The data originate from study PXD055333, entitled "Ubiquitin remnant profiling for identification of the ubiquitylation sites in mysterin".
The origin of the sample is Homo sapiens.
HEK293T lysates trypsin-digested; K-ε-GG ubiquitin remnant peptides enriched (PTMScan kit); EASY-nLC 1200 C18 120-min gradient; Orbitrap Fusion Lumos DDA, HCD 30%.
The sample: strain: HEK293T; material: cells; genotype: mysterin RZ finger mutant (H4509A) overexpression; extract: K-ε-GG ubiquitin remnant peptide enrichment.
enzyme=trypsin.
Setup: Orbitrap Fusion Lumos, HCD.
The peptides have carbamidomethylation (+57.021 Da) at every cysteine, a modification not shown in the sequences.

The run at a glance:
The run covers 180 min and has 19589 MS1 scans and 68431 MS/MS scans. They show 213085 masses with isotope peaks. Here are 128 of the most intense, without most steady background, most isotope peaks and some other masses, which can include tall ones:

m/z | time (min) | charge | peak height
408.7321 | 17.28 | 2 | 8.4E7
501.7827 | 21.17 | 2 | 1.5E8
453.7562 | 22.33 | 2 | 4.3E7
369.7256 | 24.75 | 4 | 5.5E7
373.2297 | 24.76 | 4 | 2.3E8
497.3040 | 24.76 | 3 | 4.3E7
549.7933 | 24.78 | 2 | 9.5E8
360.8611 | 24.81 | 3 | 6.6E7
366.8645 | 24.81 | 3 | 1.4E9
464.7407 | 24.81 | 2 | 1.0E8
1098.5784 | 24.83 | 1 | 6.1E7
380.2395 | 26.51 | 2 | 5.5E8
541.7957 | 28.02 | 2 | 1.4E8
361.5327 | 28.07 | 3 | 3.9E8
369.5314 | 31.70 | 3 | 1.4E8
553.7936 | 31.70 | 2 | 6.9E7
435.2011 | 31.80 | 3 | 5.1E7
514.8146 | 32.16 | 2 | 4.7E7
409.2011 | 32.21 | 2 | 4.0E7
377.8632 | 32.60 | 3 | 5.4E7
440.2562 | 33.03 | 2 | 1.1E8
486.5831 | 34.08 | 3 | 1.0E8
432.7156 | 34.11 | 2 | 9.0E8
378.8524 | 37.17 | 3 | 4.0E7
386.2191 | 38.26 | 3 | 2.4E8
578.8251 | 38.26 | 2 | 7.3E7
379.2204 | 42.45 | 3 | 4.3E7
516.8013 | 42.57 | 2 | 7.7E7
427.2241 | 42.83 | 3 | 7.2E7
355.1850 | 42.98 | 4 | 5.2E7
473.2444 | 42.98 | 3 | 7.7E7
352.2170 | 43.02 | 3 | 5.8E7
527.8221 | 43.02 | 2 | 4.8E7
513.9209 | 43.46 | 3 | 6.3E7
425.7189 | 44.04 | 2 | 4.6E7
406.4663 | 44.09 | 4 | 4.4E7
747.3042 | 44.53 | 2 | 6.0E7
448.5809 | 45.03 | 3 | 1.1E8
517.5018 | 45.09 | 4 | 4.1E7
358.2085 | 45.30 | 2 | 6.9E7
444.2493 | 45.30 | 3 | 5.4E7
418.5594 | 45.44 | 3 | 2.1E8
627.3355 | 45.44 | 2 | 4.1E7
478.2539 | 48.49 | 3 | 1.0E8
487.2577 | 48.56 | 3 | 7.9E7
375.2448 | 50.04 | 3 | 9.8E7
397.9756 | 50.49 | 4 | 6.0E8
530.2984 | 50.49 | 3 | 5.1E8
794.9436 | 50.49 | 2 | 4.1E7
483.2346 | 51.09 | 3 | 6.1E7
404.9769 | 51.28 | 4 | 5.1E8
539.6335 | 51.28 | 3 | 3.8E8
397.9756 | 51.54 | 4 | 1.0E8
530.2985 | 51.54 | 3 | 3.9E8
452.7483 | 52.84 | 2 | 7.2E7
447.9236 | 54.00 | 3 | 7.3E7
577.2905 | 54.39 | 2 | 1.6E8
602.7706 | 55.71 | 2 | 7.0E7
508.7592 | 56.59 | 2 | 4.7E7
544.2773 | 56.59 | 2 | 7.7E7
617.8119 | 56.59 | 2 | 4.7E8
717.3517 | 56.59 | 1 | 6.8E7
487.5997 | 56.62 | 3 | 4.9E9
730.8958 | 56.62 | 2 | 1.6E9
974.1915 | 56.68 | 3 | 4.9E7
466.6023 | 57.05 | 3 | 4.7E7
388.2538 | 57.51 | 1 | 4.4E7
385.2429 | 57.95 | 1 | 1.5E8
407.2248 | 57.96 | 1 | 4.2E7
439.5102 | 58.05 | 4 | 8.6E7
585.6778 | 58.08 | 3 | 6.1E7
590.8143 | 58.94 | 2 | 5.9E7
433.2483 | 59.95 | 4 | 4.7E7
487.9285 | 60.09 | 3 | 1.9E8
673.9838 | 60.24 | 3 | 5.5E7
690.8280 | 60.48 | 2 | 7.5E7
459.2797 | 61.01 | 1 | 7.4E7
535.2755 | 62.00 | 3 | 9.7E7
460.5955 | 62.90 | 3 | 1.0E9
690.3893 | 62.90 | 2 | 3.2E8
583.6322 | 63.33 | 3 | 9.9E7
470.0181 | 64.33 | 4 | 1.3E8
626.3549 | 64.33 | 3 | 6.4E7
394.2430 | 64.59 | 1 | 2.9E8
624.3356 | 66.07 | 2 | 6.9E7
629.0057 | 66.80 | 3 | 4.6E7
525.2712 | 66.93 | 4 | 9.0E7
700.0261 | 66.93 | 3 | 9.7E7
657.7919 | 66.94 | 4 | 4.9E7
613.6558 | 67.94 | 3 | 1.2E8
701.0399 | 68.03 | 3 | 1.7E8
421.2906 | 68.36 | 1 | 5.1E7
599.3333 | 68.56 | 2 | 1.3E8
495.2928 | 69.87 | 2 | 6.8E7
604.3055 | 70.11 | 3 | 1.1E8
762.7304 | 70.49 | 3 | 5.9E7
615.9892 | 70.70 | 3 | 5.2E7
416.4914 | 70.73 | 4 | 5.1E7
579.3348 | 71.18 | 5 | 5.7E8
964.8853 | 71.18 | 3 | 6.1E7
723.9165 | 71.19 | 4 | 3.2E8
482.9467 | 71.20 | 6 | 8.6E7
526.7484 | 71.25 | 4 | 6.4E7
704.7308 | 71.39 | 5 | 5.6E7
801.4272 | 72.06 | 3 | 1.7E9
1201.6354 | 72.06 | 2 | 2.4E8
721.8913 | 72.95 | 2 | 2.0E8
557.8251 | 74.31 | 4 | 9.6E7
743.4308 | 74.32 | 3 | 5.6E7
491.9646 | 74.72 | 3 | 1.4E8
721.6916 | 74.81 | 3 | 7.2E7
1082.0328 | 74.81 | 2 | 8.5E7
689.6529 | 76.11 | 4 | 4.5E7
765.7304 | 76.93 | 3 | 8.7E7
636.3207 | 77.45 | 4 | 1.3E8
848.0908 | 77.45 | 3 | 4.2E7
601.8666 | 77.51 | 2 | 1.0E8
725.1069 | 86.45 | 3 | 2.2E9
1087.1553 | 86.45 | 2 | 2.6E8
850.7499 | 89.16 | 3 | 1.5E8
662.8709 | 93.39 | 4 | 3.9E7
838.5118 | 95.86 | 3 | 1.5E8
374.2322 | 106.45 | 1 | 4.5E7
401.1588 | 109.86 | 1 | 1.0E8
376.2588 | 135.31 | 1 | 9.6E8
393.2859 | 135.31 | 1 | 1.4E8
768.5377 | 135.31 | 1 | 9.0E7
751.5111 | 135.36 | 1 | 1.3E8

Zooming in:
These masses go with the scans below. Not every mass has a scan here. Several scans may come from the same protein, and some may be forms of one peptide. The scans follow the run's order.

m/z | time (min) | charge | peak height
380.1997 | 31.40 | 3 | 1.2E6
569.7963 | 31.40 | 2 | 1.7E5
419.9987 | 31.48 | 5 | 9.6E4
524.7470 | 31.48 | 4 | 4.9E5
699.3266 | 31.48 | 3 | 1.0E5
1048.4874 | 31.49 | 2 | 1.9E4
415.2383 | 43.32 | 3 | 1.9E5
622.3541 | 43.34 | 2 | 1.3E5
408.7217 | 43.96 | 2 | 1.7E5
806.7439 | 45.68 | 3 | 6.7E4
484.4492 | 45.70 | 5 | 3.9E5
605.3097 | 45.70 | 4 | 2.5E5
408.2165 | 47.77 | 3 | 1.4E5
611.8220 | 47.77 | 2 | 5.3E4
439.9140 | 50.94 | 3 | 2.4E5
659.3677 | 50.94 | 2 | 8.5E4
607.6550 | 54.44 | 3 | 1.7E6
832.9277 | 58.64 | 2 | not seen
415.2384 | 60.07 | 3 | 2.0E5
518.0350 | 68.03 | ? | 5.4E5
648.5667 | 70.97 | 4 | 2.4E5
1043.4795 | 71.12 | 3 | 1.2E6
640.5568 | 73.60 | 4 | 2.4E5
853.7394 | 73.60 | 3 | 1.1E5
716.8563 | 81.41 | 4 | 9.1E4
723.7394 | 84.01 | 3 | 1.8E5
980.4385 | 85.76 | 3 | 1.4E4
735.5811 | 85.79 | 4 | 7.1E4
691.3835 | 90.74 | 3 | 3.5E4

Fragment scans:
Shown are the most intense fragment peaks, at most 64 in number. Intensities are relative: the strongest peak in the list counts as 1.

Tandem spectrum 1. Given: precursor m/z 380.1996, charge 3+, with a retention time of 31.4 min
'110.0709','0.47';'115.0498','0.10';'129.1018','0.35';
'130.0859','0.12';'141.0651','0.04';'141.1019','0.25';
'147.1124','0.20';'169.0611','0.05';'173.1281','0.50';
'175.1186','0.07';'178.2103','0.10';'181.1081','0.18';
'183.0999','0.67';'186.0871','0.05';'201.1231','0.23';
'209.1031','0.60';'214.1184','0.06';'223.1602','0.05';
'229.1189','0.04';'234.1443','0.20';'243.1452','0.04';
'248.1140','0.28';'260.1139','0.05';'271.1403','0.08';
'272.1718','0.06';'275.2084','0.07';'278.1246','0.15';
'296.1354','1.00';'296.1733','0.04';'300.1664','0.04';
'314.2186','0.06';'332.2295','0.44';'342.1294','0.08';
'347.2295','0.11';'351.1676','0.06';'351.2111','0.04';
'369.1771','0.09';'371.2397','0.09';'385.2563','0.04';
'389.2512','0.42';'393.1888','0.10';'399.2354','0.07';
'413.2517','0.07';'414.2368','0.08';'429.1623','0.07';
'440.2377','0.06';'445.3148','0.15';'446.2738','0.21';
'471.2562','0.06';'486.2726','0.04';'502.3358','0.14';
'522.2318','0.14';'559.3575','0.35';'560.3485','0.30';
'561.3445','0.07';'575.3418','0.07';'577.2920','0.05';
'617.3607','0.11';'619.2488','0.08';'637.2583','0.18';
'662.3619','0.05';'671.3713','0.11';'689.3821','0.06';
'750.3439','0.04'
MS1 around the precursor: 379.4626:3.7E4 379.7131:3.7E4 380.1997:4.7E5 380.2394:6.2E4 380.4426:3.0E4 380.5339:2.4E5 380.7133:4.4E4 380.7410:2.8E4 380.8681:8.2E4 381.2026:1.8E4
What each peak is: y1 at 147.1124, y2 at 389.2512, y3 at 502.3358, y4 at 617.3607, b2 at 209.1031, b3 at 296.1354, b4 at 393.1888, b5 at 522.2318, b6 at 637.2583, b7 at 750.3439, y1-H2O at 129.1018, y1-NH3 at 130.0859, y2-H2O at 371.2397, b3-H2O at 278.1246, b6-H2O at 619.2488, a2 at 181.1081, PED internal at 342.1294, SPED internal at 429.1623, DIK[+114.0429] internal at 471.2562, immonium H at 110.0709
Sequence: HASPEDIK[+114.0429]K
Reliability: confident, 99%

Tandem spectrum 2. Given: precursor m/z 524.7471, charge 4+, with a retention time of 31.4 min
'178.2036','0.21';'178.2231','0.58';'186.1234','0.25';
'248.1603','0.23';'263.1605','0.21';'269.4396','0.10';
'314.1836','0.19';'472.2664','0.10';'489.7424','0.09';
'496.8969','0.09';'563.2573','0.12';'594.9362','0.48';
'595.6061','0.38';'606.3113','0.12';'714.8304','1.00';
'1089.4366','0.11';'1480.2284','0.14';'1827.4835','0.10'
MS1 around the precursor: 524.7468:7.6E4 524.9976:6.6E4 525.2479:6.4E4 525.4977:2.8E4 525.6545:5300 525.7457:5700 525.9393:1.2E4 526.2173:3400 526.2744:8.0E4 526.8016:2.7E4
What each peak is: y2 at 248.1603, y5 at 606.3113, y11++ at 714.8304, y14+++ at 594.9362, b2 at 186.1234, b3 at 314.1836
Sequence: GKQPPCPK[+114.0429]CGHETQETK
Reliability: probable, 90%

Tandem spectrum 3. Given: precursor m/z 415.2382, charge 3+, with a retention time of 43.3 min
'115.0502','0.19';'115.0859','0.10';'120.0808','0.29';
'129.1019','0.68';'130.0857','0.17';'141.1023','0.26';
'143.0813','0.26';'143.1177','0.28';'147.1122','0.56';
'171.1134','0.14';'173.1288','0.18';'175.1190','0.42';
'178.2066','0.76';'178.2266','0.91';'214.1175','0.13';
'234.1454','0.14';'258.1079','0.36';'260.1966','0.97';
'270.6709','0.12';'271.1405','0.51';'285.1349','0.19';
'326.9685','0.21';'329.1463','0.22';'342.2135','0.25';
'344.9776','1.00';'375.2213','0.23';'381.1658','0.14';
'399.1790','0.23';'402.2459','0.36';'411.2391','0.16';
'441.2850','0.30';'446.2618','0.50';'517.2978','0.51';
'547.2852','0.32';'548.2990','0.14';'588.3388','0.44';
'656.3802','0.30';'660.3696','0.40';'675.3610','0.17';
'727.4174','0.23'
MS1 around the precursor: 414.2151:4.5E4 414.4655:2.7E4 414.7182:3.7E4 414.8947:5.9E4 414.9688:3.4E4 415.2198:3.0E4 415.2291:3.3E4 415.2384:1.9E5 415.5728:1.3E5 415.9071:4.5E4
What each peak is: y1 at 147.1122, y2 at 260.1966, y3 at 375.2213, y4 at 446.2618, y5 at 517.2978, y6 at 588.3388, b2 at 342.2135, b3 at 441.2850, b5 at 656.3802, b6 at 727.4174, y1-H2O at 129.1019, y1-NH3 at 130.0857, AAA internal at 214.1175, AAD internal at 258.1079, QAA internal at 271.1405, AAAD internal at 329.1463
Sequence: VK[+114.0429]VSQAAADLK
Reliability: confident, 99%

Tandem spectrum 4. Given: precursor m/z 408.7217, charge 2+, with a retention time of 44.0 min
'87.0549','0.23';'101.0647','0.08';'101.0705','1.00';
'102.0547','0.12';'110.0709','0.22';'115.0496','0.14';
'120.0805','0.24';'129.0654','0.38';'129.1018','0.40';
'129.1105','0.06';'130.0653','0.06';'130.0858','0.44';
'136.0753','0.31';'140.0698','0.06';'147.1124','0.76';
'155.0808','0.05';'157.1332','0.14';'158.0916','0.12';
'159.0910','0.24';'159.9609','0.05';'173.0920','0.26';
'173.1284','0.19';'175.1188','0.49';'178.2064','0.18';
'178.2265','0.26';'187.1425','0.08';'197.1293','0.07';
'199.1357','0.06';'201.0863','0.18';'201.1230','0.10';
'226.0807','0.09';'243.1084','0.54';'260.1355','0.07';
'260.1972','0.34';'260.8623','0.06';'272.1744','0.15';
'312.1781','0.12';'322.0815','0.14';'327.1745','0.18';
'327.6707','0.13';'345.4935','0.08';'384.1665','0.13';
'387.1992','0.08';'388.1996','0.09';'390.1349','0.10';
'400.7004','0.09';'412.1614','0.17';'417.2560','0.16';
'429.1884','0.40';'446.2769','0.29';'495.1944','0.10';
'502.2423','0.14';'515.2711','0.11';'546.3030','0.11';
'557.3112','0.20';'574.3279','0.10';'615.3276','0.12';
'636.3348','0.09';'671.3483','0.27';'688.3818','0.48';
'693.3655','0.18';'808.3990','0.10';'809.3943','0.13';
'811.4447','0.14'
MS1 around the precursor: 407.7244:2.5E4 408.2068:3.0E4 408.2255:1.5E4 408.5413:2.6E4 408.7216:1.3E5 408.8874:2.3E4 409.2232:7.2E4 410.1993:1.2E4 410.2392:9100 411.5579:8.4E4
What each peak is: y1 at 147.1124, y2 at 260.1972, y3 at 446.2769, y4 at 574.3279, y5 at 688.3818, b2 at 129.0654, b3 at 243.1084, y1-H2O at 129.1018, y1-NH3 at 130.0858, y4-NH3 at 557.3112, y5-NH3 at 671.3483, b3-NH3 at 226.0807, a2 at 101.0705, NQW internal at 429.1884, immonium N at 87.0549, immonium W at 159.0910
Sequence: GANQWIK
Reliability: likely, 80%

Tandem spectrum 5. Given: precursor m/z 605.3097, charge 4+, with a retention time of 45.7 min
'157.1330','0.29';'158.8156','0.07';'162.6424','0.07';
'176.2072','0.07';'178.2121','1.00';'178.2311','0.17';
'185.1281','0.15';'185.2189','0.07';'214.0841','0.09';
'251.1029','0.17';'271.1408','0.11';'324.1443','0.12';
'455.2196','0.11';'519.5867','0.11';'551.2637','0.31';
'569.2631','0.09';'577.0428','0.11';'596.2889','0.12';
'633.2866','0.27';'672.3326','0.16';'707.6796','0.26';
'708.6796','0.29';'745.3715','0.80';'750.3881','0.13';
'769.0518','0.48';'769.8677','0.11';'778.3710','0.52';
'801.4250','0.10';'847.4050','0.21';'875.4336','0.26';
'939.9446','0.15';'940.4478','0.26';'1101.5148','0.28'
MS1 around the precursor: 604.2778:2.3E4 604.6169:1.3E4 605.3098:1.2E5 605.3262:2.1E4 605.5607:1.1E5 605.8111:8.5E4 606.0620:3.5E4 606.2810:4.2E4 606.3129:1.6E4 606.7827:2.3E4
What each peak is: y5 at 633.2866, y7 at 875.4336, y9 at 1101.5148, y9++ at 551.2637, y11++ at 672.3326, y13++ at 778.3710, y15++ at 939.9446, y16+++ at 707.6796, y17+++ at 745.3715, y18+++ at 769.0518, y18++++ at 577.0428, b2 at 185.1281, y13-NH3++ at 769.8677, a2 at 157.1330, WH internal at 324.1443, y15++ 13C at 940.4478
Sequence: LALK[+114.0429]WHPDKNPENKEEAER
Reliability: confident, 99%

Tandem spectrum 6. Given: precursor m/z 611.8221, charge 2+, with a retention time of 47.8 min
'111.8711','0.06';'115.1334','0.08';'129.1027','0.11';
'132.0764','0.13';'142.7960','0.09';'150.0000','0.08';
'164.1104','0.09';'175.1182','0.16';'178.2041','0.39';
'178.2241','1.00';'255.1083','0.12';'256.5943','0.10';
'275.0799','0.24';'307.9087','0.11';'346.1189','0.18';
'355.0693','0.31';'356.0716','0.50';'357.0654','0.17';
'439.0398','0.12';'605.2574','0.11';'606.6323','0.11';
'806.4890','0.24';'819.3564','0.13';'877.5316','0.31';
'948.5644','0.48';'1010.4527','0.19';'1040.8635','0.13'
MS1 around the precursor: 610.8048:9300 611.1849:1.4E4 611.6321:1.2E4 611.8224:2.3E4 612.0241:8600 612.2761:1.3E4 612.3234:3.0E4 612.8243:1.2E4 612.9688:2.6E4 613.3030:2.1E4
What each peak is: y1 at 175.1182, y5 at 806.4890, y6 at 877.5316, y7 at 948.5644, b2 at 275.0799, b3 at 346.1189
Sequence: NCAAYLK[+114.0429]LR
Reliability: confident, 99%

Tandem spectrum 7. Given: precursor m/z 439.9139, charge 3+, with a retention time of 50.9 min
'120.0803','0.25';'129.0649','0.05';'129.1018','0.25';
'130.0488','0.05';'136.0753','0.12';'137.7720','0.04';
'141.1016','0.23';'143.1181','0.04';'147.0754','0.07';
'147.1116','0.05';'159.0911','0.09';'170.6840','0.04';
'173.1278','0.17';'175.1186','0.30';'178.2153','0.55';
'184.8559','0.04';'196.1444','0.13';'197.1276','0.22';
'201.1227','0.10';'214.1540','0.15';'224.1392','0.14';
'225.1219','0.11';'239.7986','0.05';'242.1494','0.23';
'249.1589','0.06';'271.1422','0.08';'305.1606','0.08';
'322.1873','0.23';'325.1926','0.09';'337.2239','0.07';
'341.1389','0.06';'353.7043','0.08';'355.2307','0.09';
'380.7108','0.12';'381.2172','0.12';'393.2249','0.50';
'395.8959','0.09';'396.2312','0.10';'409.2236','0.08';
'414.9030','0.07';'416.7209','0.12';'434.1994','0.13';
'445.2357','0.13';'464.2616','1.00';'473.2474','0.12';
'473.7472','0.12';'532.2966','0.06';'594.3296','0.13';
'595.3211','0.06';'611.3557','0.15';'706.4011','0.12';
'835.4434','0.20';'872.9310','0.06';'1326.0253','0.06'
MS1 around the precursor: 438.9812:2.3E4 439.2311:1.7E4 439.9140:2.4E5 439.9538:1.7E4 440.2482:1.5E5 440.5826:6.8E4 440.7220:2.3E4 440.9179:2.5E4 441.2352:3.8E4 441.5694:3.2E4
What each peak is: y1 at 175.1186, y2 at 322.1873, y3 at 393.2249, y4 at 464.2616, y5 at 706.4011, y5++ at 353.7043, y6 at 835.4434, b2 at 242.1494, b3 at 355.2307, y2-NH3 at 305.1606, y6-H2O++ at 409.2236, y7-H2O++ at 473.2474, y7-NH3++ at 473.7472, b2-H2O at 224.1392, b2-NH3 at 225.1219, b3-H2O at 337.2239, b5-H2O at 594.3296, a2 at 214.1540, immonium F at 120.0803
Sequence: QLLQEK[+114.0429]AAFR
Reliability: confident, 99%

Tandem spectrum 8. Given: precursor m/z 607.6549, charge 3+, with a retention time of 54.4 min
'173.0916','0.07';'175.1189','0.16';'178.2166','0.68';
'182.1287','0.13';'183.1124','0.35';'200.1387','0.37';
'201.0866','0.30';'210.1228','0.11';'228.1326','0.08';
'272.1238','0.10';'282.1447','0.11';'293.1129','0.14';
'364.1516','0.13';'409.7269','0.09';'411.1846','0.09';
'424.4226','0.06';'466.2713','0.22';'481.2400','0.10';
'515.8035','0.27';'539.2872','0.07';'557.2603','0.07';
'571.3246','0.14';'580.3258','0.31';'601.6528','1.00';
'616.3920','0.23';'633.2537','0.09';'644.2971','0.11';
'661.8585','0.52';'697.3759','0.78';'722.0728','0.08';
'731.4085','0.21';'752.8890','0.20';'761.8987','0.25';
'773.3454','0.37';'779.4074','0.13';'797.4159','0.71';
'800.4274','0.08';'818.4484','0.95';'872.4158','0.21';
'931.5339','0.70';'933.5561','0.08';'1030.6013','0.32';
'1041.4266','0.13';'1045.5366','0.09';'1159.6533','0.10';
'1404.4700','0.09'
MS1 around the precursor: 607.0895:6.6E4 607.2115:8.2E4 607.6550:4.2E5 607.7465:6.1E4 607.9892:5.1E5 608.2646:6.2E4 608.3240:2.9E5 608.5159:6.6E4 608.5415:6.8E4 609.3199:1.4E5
What each peak is: y1 at 175.1189, y4 at 616.3920, y5 at 731.4085, y6 at 818.4484, y6++ at 409.7269, y7 at 931.5339, y7++ at 466.2713, y8 at 1030.6013, y8++ at 515.8035, y9 at 1159.6533, y9++ at 580.3258, y10++ at 661.8585, y11++ at 697.3759, y12++ at 761.8987, y13++ at 797.4159, b2 at 228.1326, y9-H2O++ at 571.3246, y12-H2O++ at 752.8890, b2-H2O at 210.1228, b3-NH3 at 282.1447, b4-NH3 at 411.1846, b5-H2O at 481.2400, b6-H2O at 644.2971, b7-H2O at 773.3454, b8-H2O at 872.4158, a2 at 200.1387, prec-H2O+++ at 601.6528, AE-CO internal at 173.0916, AE internal at 201.0866, AEA internal at 272.1238, YE internal at 293.1129, EAY internal at 364.1516
Sequence: QVAEAYEVLSDAK[+114.0429]KR
Reliability: possible, 60%
Close rivals: QVAEAYEVLSDAKK[+114.0429]R [unlikely, 35%]

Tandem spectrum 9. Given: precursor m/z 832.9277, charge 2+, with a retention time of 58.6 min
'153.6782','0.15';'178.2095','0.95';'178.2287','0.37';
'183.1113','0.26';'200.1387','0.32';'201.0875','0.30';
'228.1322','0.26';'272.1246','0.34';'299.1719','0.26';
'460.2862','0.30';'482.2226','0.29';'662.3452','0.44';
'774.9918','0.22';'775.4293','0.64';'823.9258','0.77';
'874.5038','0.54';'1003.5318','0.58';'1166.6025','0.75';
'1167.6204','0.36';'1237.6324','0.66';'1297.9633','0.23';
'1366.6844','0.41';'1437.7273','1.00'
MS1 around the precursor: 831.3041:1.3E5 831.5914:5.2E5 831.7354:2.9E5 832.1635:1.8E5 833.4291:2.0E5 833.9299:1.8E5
What each peak is: y3 at 460.2862, y5 at 662.3452, y6 at 775.4293, y7 at 874.5038, y8 at 1003.5318, y9 at 1166.6025, y10 at 1237.6324, y11 at 1366.6844, y12 at 1437.7273, b2 at 228.1322, b3 at 299.1719, b5-NH3 at 482.2226, a2 at 200.1387, prec-H2O++ at 823.9258, AE internal at 201.0875, AEA internal at 272.1246
Sequence: QVAEAYEVLSDAK[+114.0429]K
Reliability: probable, 90%
Close rivals: QVAEAYEVLSDAKK[+114.0429] [unlikely, 10%]

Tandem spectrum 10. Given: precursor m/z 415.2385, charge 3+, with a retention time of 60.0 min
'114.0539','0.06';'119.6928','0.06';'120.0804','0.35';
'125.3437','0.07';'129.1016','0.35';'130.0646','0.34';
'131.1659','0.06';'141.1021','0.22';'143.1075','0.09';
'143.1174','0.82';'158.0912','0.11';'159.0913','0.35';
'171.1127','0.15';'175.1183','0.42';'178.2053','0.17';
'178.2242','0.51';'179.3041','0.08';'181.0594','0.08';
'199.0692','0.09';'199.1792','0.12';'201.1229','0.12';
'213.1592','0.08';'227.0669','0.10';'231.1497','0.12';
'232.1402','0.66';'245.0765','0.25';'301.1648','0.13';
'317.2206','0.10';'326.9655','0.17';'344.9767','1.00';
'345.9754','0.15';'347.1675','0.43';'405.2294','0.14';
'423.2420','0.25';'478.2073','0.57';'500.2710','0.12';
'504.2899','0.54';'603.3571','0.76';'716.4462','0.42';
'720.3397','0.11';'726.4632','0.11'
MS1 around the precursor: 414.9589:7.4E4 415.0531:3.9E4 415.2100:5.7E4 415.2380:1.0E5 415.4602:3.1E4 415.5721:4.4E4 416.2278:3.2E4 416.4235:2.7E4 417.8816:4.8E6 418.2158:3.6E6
What each peak is: y1 at 175.1183, y3 at 504.2899, y4 at 603.3571, y5 at 716.4462, b2 at 171.1127, y1-NH3 at 158.0912, a2 at 143.1174
Sequence: GIEDIIVSK[+114.0429]R
Reliability: confident, 99%

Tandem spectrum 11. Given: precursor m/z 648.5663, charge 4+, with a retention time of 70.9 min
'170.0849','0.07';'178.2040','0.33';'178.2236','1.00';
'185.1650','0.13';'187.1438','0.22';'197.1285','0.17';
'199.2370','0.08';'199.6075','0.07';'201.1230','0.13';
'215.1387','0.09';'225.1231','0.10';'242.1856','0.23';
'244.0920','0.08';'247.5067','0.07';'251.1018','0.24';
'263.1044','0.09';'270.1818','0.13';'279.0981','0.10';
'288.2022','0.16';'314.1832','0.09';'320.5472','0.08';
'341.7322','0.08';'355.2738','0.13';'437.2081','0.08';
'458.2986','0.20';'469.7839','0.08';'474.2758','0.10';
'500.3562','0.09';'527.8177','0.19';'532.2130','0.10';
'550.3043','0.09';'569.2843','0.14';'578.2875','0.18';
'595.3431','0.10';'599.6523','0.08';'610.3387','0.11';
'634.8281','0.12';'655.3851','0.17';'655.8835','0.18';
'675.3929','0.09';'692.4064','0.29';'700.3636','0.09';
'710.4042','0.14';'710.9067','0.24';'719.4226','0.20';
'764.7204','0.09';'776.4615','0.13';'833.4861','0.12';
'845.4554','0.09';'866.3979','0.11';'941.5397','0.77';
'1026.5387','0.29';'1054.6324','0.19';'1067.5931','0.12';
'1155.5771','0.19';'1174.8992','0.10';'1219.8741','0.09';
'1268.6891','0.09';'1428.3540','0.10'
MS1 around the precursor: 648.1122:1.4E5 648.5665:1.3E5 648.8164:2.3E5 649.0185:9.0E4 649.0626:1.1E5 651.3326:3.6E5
What each peak is: y4 at 458.2986, y6 at 692.4064, y9 at 1026.5387, y10 at 1155.5771, y10++ at 578.2875, y11++ at 634.8281, y2-H2O at 242.1856, y6-NH3 at 675.3929, y10-H2O++ at 569.2843, a2 at 201.1230
Sequence: IDDFK[+114.0429]AEDFQIEGYNPHPTIK
Reliability: probable, 90%

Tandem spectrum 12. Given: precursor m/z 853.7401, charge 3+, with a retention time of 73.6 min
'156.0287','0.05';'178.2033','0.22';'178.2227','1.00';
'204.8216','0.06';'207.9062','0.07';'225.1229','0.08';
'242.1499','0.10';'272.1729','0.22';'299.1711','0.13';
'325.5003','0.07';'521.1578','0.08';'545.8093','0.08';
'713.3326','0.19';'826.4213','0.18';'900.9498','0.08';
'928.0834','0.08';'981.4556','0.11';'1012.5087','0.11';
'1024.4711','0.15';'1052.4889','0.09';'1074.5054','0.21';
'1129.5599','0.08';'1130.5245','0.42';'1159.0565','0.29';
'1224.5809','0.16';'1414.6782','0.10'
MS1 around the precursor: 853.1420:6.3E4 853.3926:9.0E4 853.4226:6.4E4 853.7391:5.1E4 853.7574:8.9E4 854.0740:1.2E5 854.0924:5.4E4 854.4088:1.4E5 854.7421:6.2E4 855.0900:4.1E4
What each peak is: y6 at 713.3326, y7 at 826.4213, y9 at 1012.5087, y11 at 1414.6782, y14++ at 900.9498, y19++ at 1130.5245, a2 at 272.1729
Sequence: IWGTEGDSWICK[+114.0429]SVLSEGHQR
Reliability: probable, 90%

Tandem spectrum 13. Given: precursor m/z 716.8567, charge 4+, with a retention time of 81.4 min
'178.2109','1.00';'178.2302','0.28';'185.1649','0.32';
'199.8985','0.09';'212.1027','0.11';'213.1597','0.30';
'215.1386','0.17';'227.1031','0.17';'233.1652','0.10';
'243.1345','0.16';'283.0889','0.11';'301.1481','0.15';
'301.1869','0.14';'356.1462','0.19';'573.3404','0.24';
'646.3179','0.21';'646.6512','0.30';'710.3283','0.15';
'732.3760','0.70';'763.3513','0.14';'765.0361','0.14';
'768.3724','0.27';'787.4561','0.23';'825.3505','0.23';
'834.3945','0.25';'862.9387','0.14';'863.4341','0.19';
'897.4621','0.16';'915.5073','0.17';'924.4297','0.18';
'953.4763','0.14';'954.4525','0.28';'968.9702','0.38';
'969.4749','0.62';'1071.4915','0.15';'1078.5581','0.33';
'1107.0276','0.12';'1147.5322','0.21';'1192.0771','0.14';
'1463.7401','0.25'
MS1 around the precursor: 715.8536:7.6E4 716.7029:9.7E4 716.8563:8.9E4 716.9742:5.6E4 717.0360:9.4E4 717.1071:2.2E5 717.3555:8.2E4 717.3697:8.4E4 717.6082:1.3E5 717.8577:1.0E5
What each peak is: y3 at 301.1869, y8 at 768.3724, y9 at 954.4525, y13 at 1463.7401, y13++ at 732.3760, y16++ at 862.9387, y18++ at 968.9702, y18+++ at 646.3179, b2 at 213.1597, b5 at 573.3404, a2 at 185.1649, PEE internal at 356.1462, y18+++ 13C at 646.6512, y16++ 13C at 863.4341, y18++ 13C at 969.4749
Sequence: VLVFNPEEPDGGFPGLK[+114.0429]WGGTHDGPK
Reliability: probable, 90%

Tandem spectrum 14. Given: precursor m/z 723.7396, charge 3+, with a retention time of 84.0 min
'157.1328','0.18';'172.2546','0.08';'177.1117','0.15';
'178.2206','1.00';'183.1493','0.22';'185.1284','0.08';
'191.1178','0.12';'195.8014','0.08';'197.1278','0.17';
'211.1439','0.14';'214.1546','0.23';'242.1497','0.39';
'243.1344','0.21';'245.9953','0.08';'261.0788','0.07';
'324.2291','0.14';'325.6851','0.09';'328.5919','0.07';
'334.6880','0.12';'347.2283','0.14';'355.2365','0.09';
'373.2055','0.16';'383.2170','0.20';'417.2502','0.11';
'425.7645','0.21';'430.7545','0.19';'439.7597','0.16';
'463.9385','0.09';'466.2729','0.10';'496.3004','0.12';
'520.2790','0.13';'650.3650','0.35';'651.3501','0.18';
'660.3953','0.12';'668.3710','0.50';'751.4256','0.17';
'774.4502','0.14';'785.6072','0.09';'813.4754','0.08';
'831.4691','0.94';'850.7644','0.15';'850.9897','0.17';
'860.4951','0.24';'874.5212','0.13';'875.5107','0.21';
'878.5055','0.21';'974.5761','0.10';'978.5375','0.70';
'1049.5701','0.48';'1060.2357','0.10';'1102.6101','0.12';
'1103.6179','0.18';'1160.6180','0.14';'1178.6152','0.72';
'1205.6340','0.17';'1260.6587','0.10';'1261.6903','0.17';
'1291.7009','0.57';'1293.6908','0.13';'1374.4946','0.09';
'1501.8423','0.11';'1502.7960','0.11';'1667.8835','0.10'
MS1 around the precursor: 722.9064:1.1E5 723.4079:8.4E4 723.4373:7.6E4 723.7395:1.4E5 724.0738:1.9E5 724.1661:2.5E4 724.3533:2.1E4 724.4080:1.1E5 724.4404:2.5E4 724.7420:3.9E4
What each peak is: y3 at 347.2283, y5 at 660.3953, y6 at 774.4502, y7 at 831.4691, y8 at 978.5375, y9 at 1049.5701, y10 at 1178.6152, y11 at 1291.7009, y13 at 1501.8423, y13++ at 751.4256, b2 at 242.1497, b3 at 355.2365, b6 at 668.3710, b8 at 878.5055, y10-H2O at 1160.6180, b4-NH3 at 466.2729, b6-H2O at 650.3650, b6-NH3 at 651.3501, b8-H2O at 860.4951, b9-NH3 at 974.5761, b10-H2O at 1102.6101, b10-NH3 at 1103.6179, a2 at 214.1546, PI-CO internal at 183.1493, PI internal at 211.1439, LE internal at 243.1344, PIL internal at 324.2291
Sequence: QLLQANPILEAFGNAK[+114.0429]TVK
Reliability: confident, 99%

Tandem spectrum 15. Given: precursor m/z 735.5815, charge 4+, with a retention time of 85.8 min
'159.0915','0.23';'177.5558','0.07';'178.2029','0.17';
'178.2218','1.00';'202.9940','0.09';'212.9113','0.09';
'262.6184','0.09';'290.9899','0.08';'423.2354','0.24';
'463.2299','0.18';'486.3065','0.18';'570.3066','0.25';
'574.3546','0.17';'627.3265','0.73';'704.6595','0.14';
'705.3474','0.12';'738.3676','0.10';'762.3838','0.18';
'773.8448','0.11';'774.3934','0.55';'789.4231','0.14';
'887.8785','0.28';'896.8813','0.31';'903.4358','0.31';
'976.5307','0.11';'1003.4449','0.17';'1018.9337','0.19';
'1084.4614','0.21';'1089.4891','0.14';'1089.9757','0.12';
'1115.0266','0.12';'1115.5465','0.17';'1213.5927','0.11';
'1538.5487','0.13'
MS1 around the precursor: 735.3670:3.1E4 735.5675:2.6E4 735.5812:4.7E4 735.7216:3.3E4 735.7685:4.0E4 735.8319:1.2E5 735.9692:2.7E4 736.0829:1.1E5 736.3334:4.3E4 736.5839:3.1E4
What each peak is: y3 at 423.2354, y4 at 570.3066, y5 at 627.3265, y6 at 774.3934, y7 at 903.4358, y19++ at 1003.4449, b3 at 463.2299, b6 at 762.3838, b18++ at 896.8813, b20++ at 1018.9337, b18-H2O++ at 887.8785
Sequence: YGK[+114.0429]EGLN[+0.9840]GGGGGGSHFDSPFEFGFTFR
Reliability: probable, 90%

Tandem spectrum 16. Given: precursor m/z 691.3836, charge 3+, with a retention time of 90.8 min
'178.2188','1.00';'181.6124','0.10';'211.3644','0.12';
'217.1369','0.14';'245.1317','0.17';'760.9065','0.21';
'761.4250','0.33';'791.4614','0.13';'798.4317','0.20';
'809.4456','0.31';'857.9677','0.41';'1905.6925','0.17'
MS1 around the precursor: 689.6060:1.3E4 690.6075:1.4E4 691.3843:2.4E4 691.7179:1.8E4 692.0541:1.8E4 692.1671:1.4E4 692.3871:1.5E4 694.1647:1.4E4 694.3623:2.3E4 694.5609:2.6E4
What each peak is: y5 at 798.4317, y13++ at 760.9065, y14++ at 809.4456, y15++ at 857.9677, b2 at 245.1317, a2 at 217.1369
Sequence: LMLPPPPLTASGVFSK[+114.0429]FR
Reliability: probable, 90%

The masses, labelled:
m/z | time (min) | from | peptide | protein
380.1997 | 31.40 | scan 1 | HASPEDIK[+114.0429]K | DNAJB6
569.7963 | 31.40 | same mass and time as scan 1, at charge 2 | HASPEDIK[+114.0429]K | DNAJB6
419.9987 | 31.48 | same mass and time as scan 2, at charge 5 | GKQPPCPK[+114.0429]CGHETQETK | ZNF330
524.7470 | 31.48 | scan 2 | GKQPPCPK[+114.0429]CGHETQETK | ZNF330
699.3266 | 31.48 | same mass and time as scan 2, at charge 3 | GKQPPCPK[+114.0429]CGHETQETK | ZNF330
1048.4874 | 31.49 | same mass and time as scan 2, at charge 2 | GKQPPCPK[+114.0429]CGHETQETK | ZNF330
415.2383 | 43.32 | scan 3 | VK[+114.0429]VSQAAADLK | GNG5 (or a close relative)
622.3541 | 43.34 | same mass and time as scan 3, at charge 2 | VK[+114.0429]VSQAAADLK | GNG5 (or a close relative)
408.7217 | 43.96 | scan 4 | GANQWIK (uncertain) | PDHA1, if the peptide is right
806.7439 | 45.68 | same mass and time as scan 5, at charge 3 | LALK[+114.0429]WHPDKNPENKEEAER | DNAJB6 (or a close relative)
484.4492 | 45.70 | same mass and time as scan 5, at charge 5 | LALK[+114.0429]WHPDKNPENKEEAER | DNAJB6 (or a close relative)
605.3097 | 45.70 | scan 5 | LALK[+114.0429]WHPDKNPENKEEAER | DNAJB6 (or a close relative)
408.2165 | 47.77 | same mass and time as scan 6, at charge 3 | NCAAYLK[+114.0429]LR | MYH9 (or a close relative)
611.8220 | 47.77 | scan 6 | NCAAYLK[+114.0429]LR | MYH9 (or a close relative)
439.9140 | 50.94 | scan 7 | QLLQEK[+114.0429]AAFR | NGEF
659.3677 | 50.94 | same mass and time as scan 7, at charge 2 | QLLQEK[+114.0429]AAFR | NGEF
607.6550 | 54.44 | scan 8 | QVAEAYEVLSDAK[+114.0429]KR (site uncertain) | DNAJB6 (or a close relative)
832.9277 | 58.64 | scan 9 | QVAEAYEVLSDAK[+114.0429]K (site uncertain) | DNAJB6 (or a close relative)
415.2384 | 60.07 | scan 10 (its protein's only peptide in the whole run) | GIEDIIVSK[+114.0429]R | CRNKL1 (rests on one peptide)
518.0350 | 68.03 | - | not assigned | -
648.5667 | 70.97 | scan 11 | IDDFK[+114.0429]AEDFQIEGYNPHPTIK | TYMS
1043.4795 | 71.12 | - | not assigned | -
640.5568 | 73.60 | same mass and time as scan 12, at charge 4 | IWGTEGDSWICK[+114.0429]SVLSEGHQR | CIAO1
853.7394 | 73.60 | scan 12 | IWGTEGDSWICK[+114.0429]SVLSEGHQR | CIAO1
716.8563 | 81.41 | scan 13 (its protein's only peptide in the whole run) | VLVFNPEEPDGGFPGLK[+114.0429]WGGTHDGPK | KIF18B (rests on one peptide)
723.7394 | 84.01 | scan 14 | QLLQANPILEAFGNAK[+114.0429]TVK | MYH9 (or a close relative)
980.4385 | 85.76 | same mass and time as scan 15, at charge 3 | YGK[+114.0429]EGLN[+0.9840]GGGGGGSHFDSPFEFGFTFR | DNAJB6
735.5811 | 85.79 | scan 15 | YGK[+114.0429]EGLN[+0.9840]GGGGGGSHFDSPFEFGFTFR | DNAJB6
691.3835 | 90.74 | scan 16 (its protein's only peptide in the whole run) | LMLPPPPLTASGVFSK[+114.0429]FR | LIG1 (rests on one peptide)

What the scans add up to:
- Scans 1, 5, 8, 9 and 15: 5 peptides of DnaJ homolog subfamily B member 6 (DNAJB6, O75190). These scans cover residues 13-21, 26-44, 48-62 and 68-94 of its 326 residues. 3 of the peptides could also come from a close relative.
- Scans 6 and 14: 2 peptides of Myosin-9 (MYH9, P35579). These scans cover residues 210-228 and 815-823 of its 1960 residues. Each could also come from a close relative.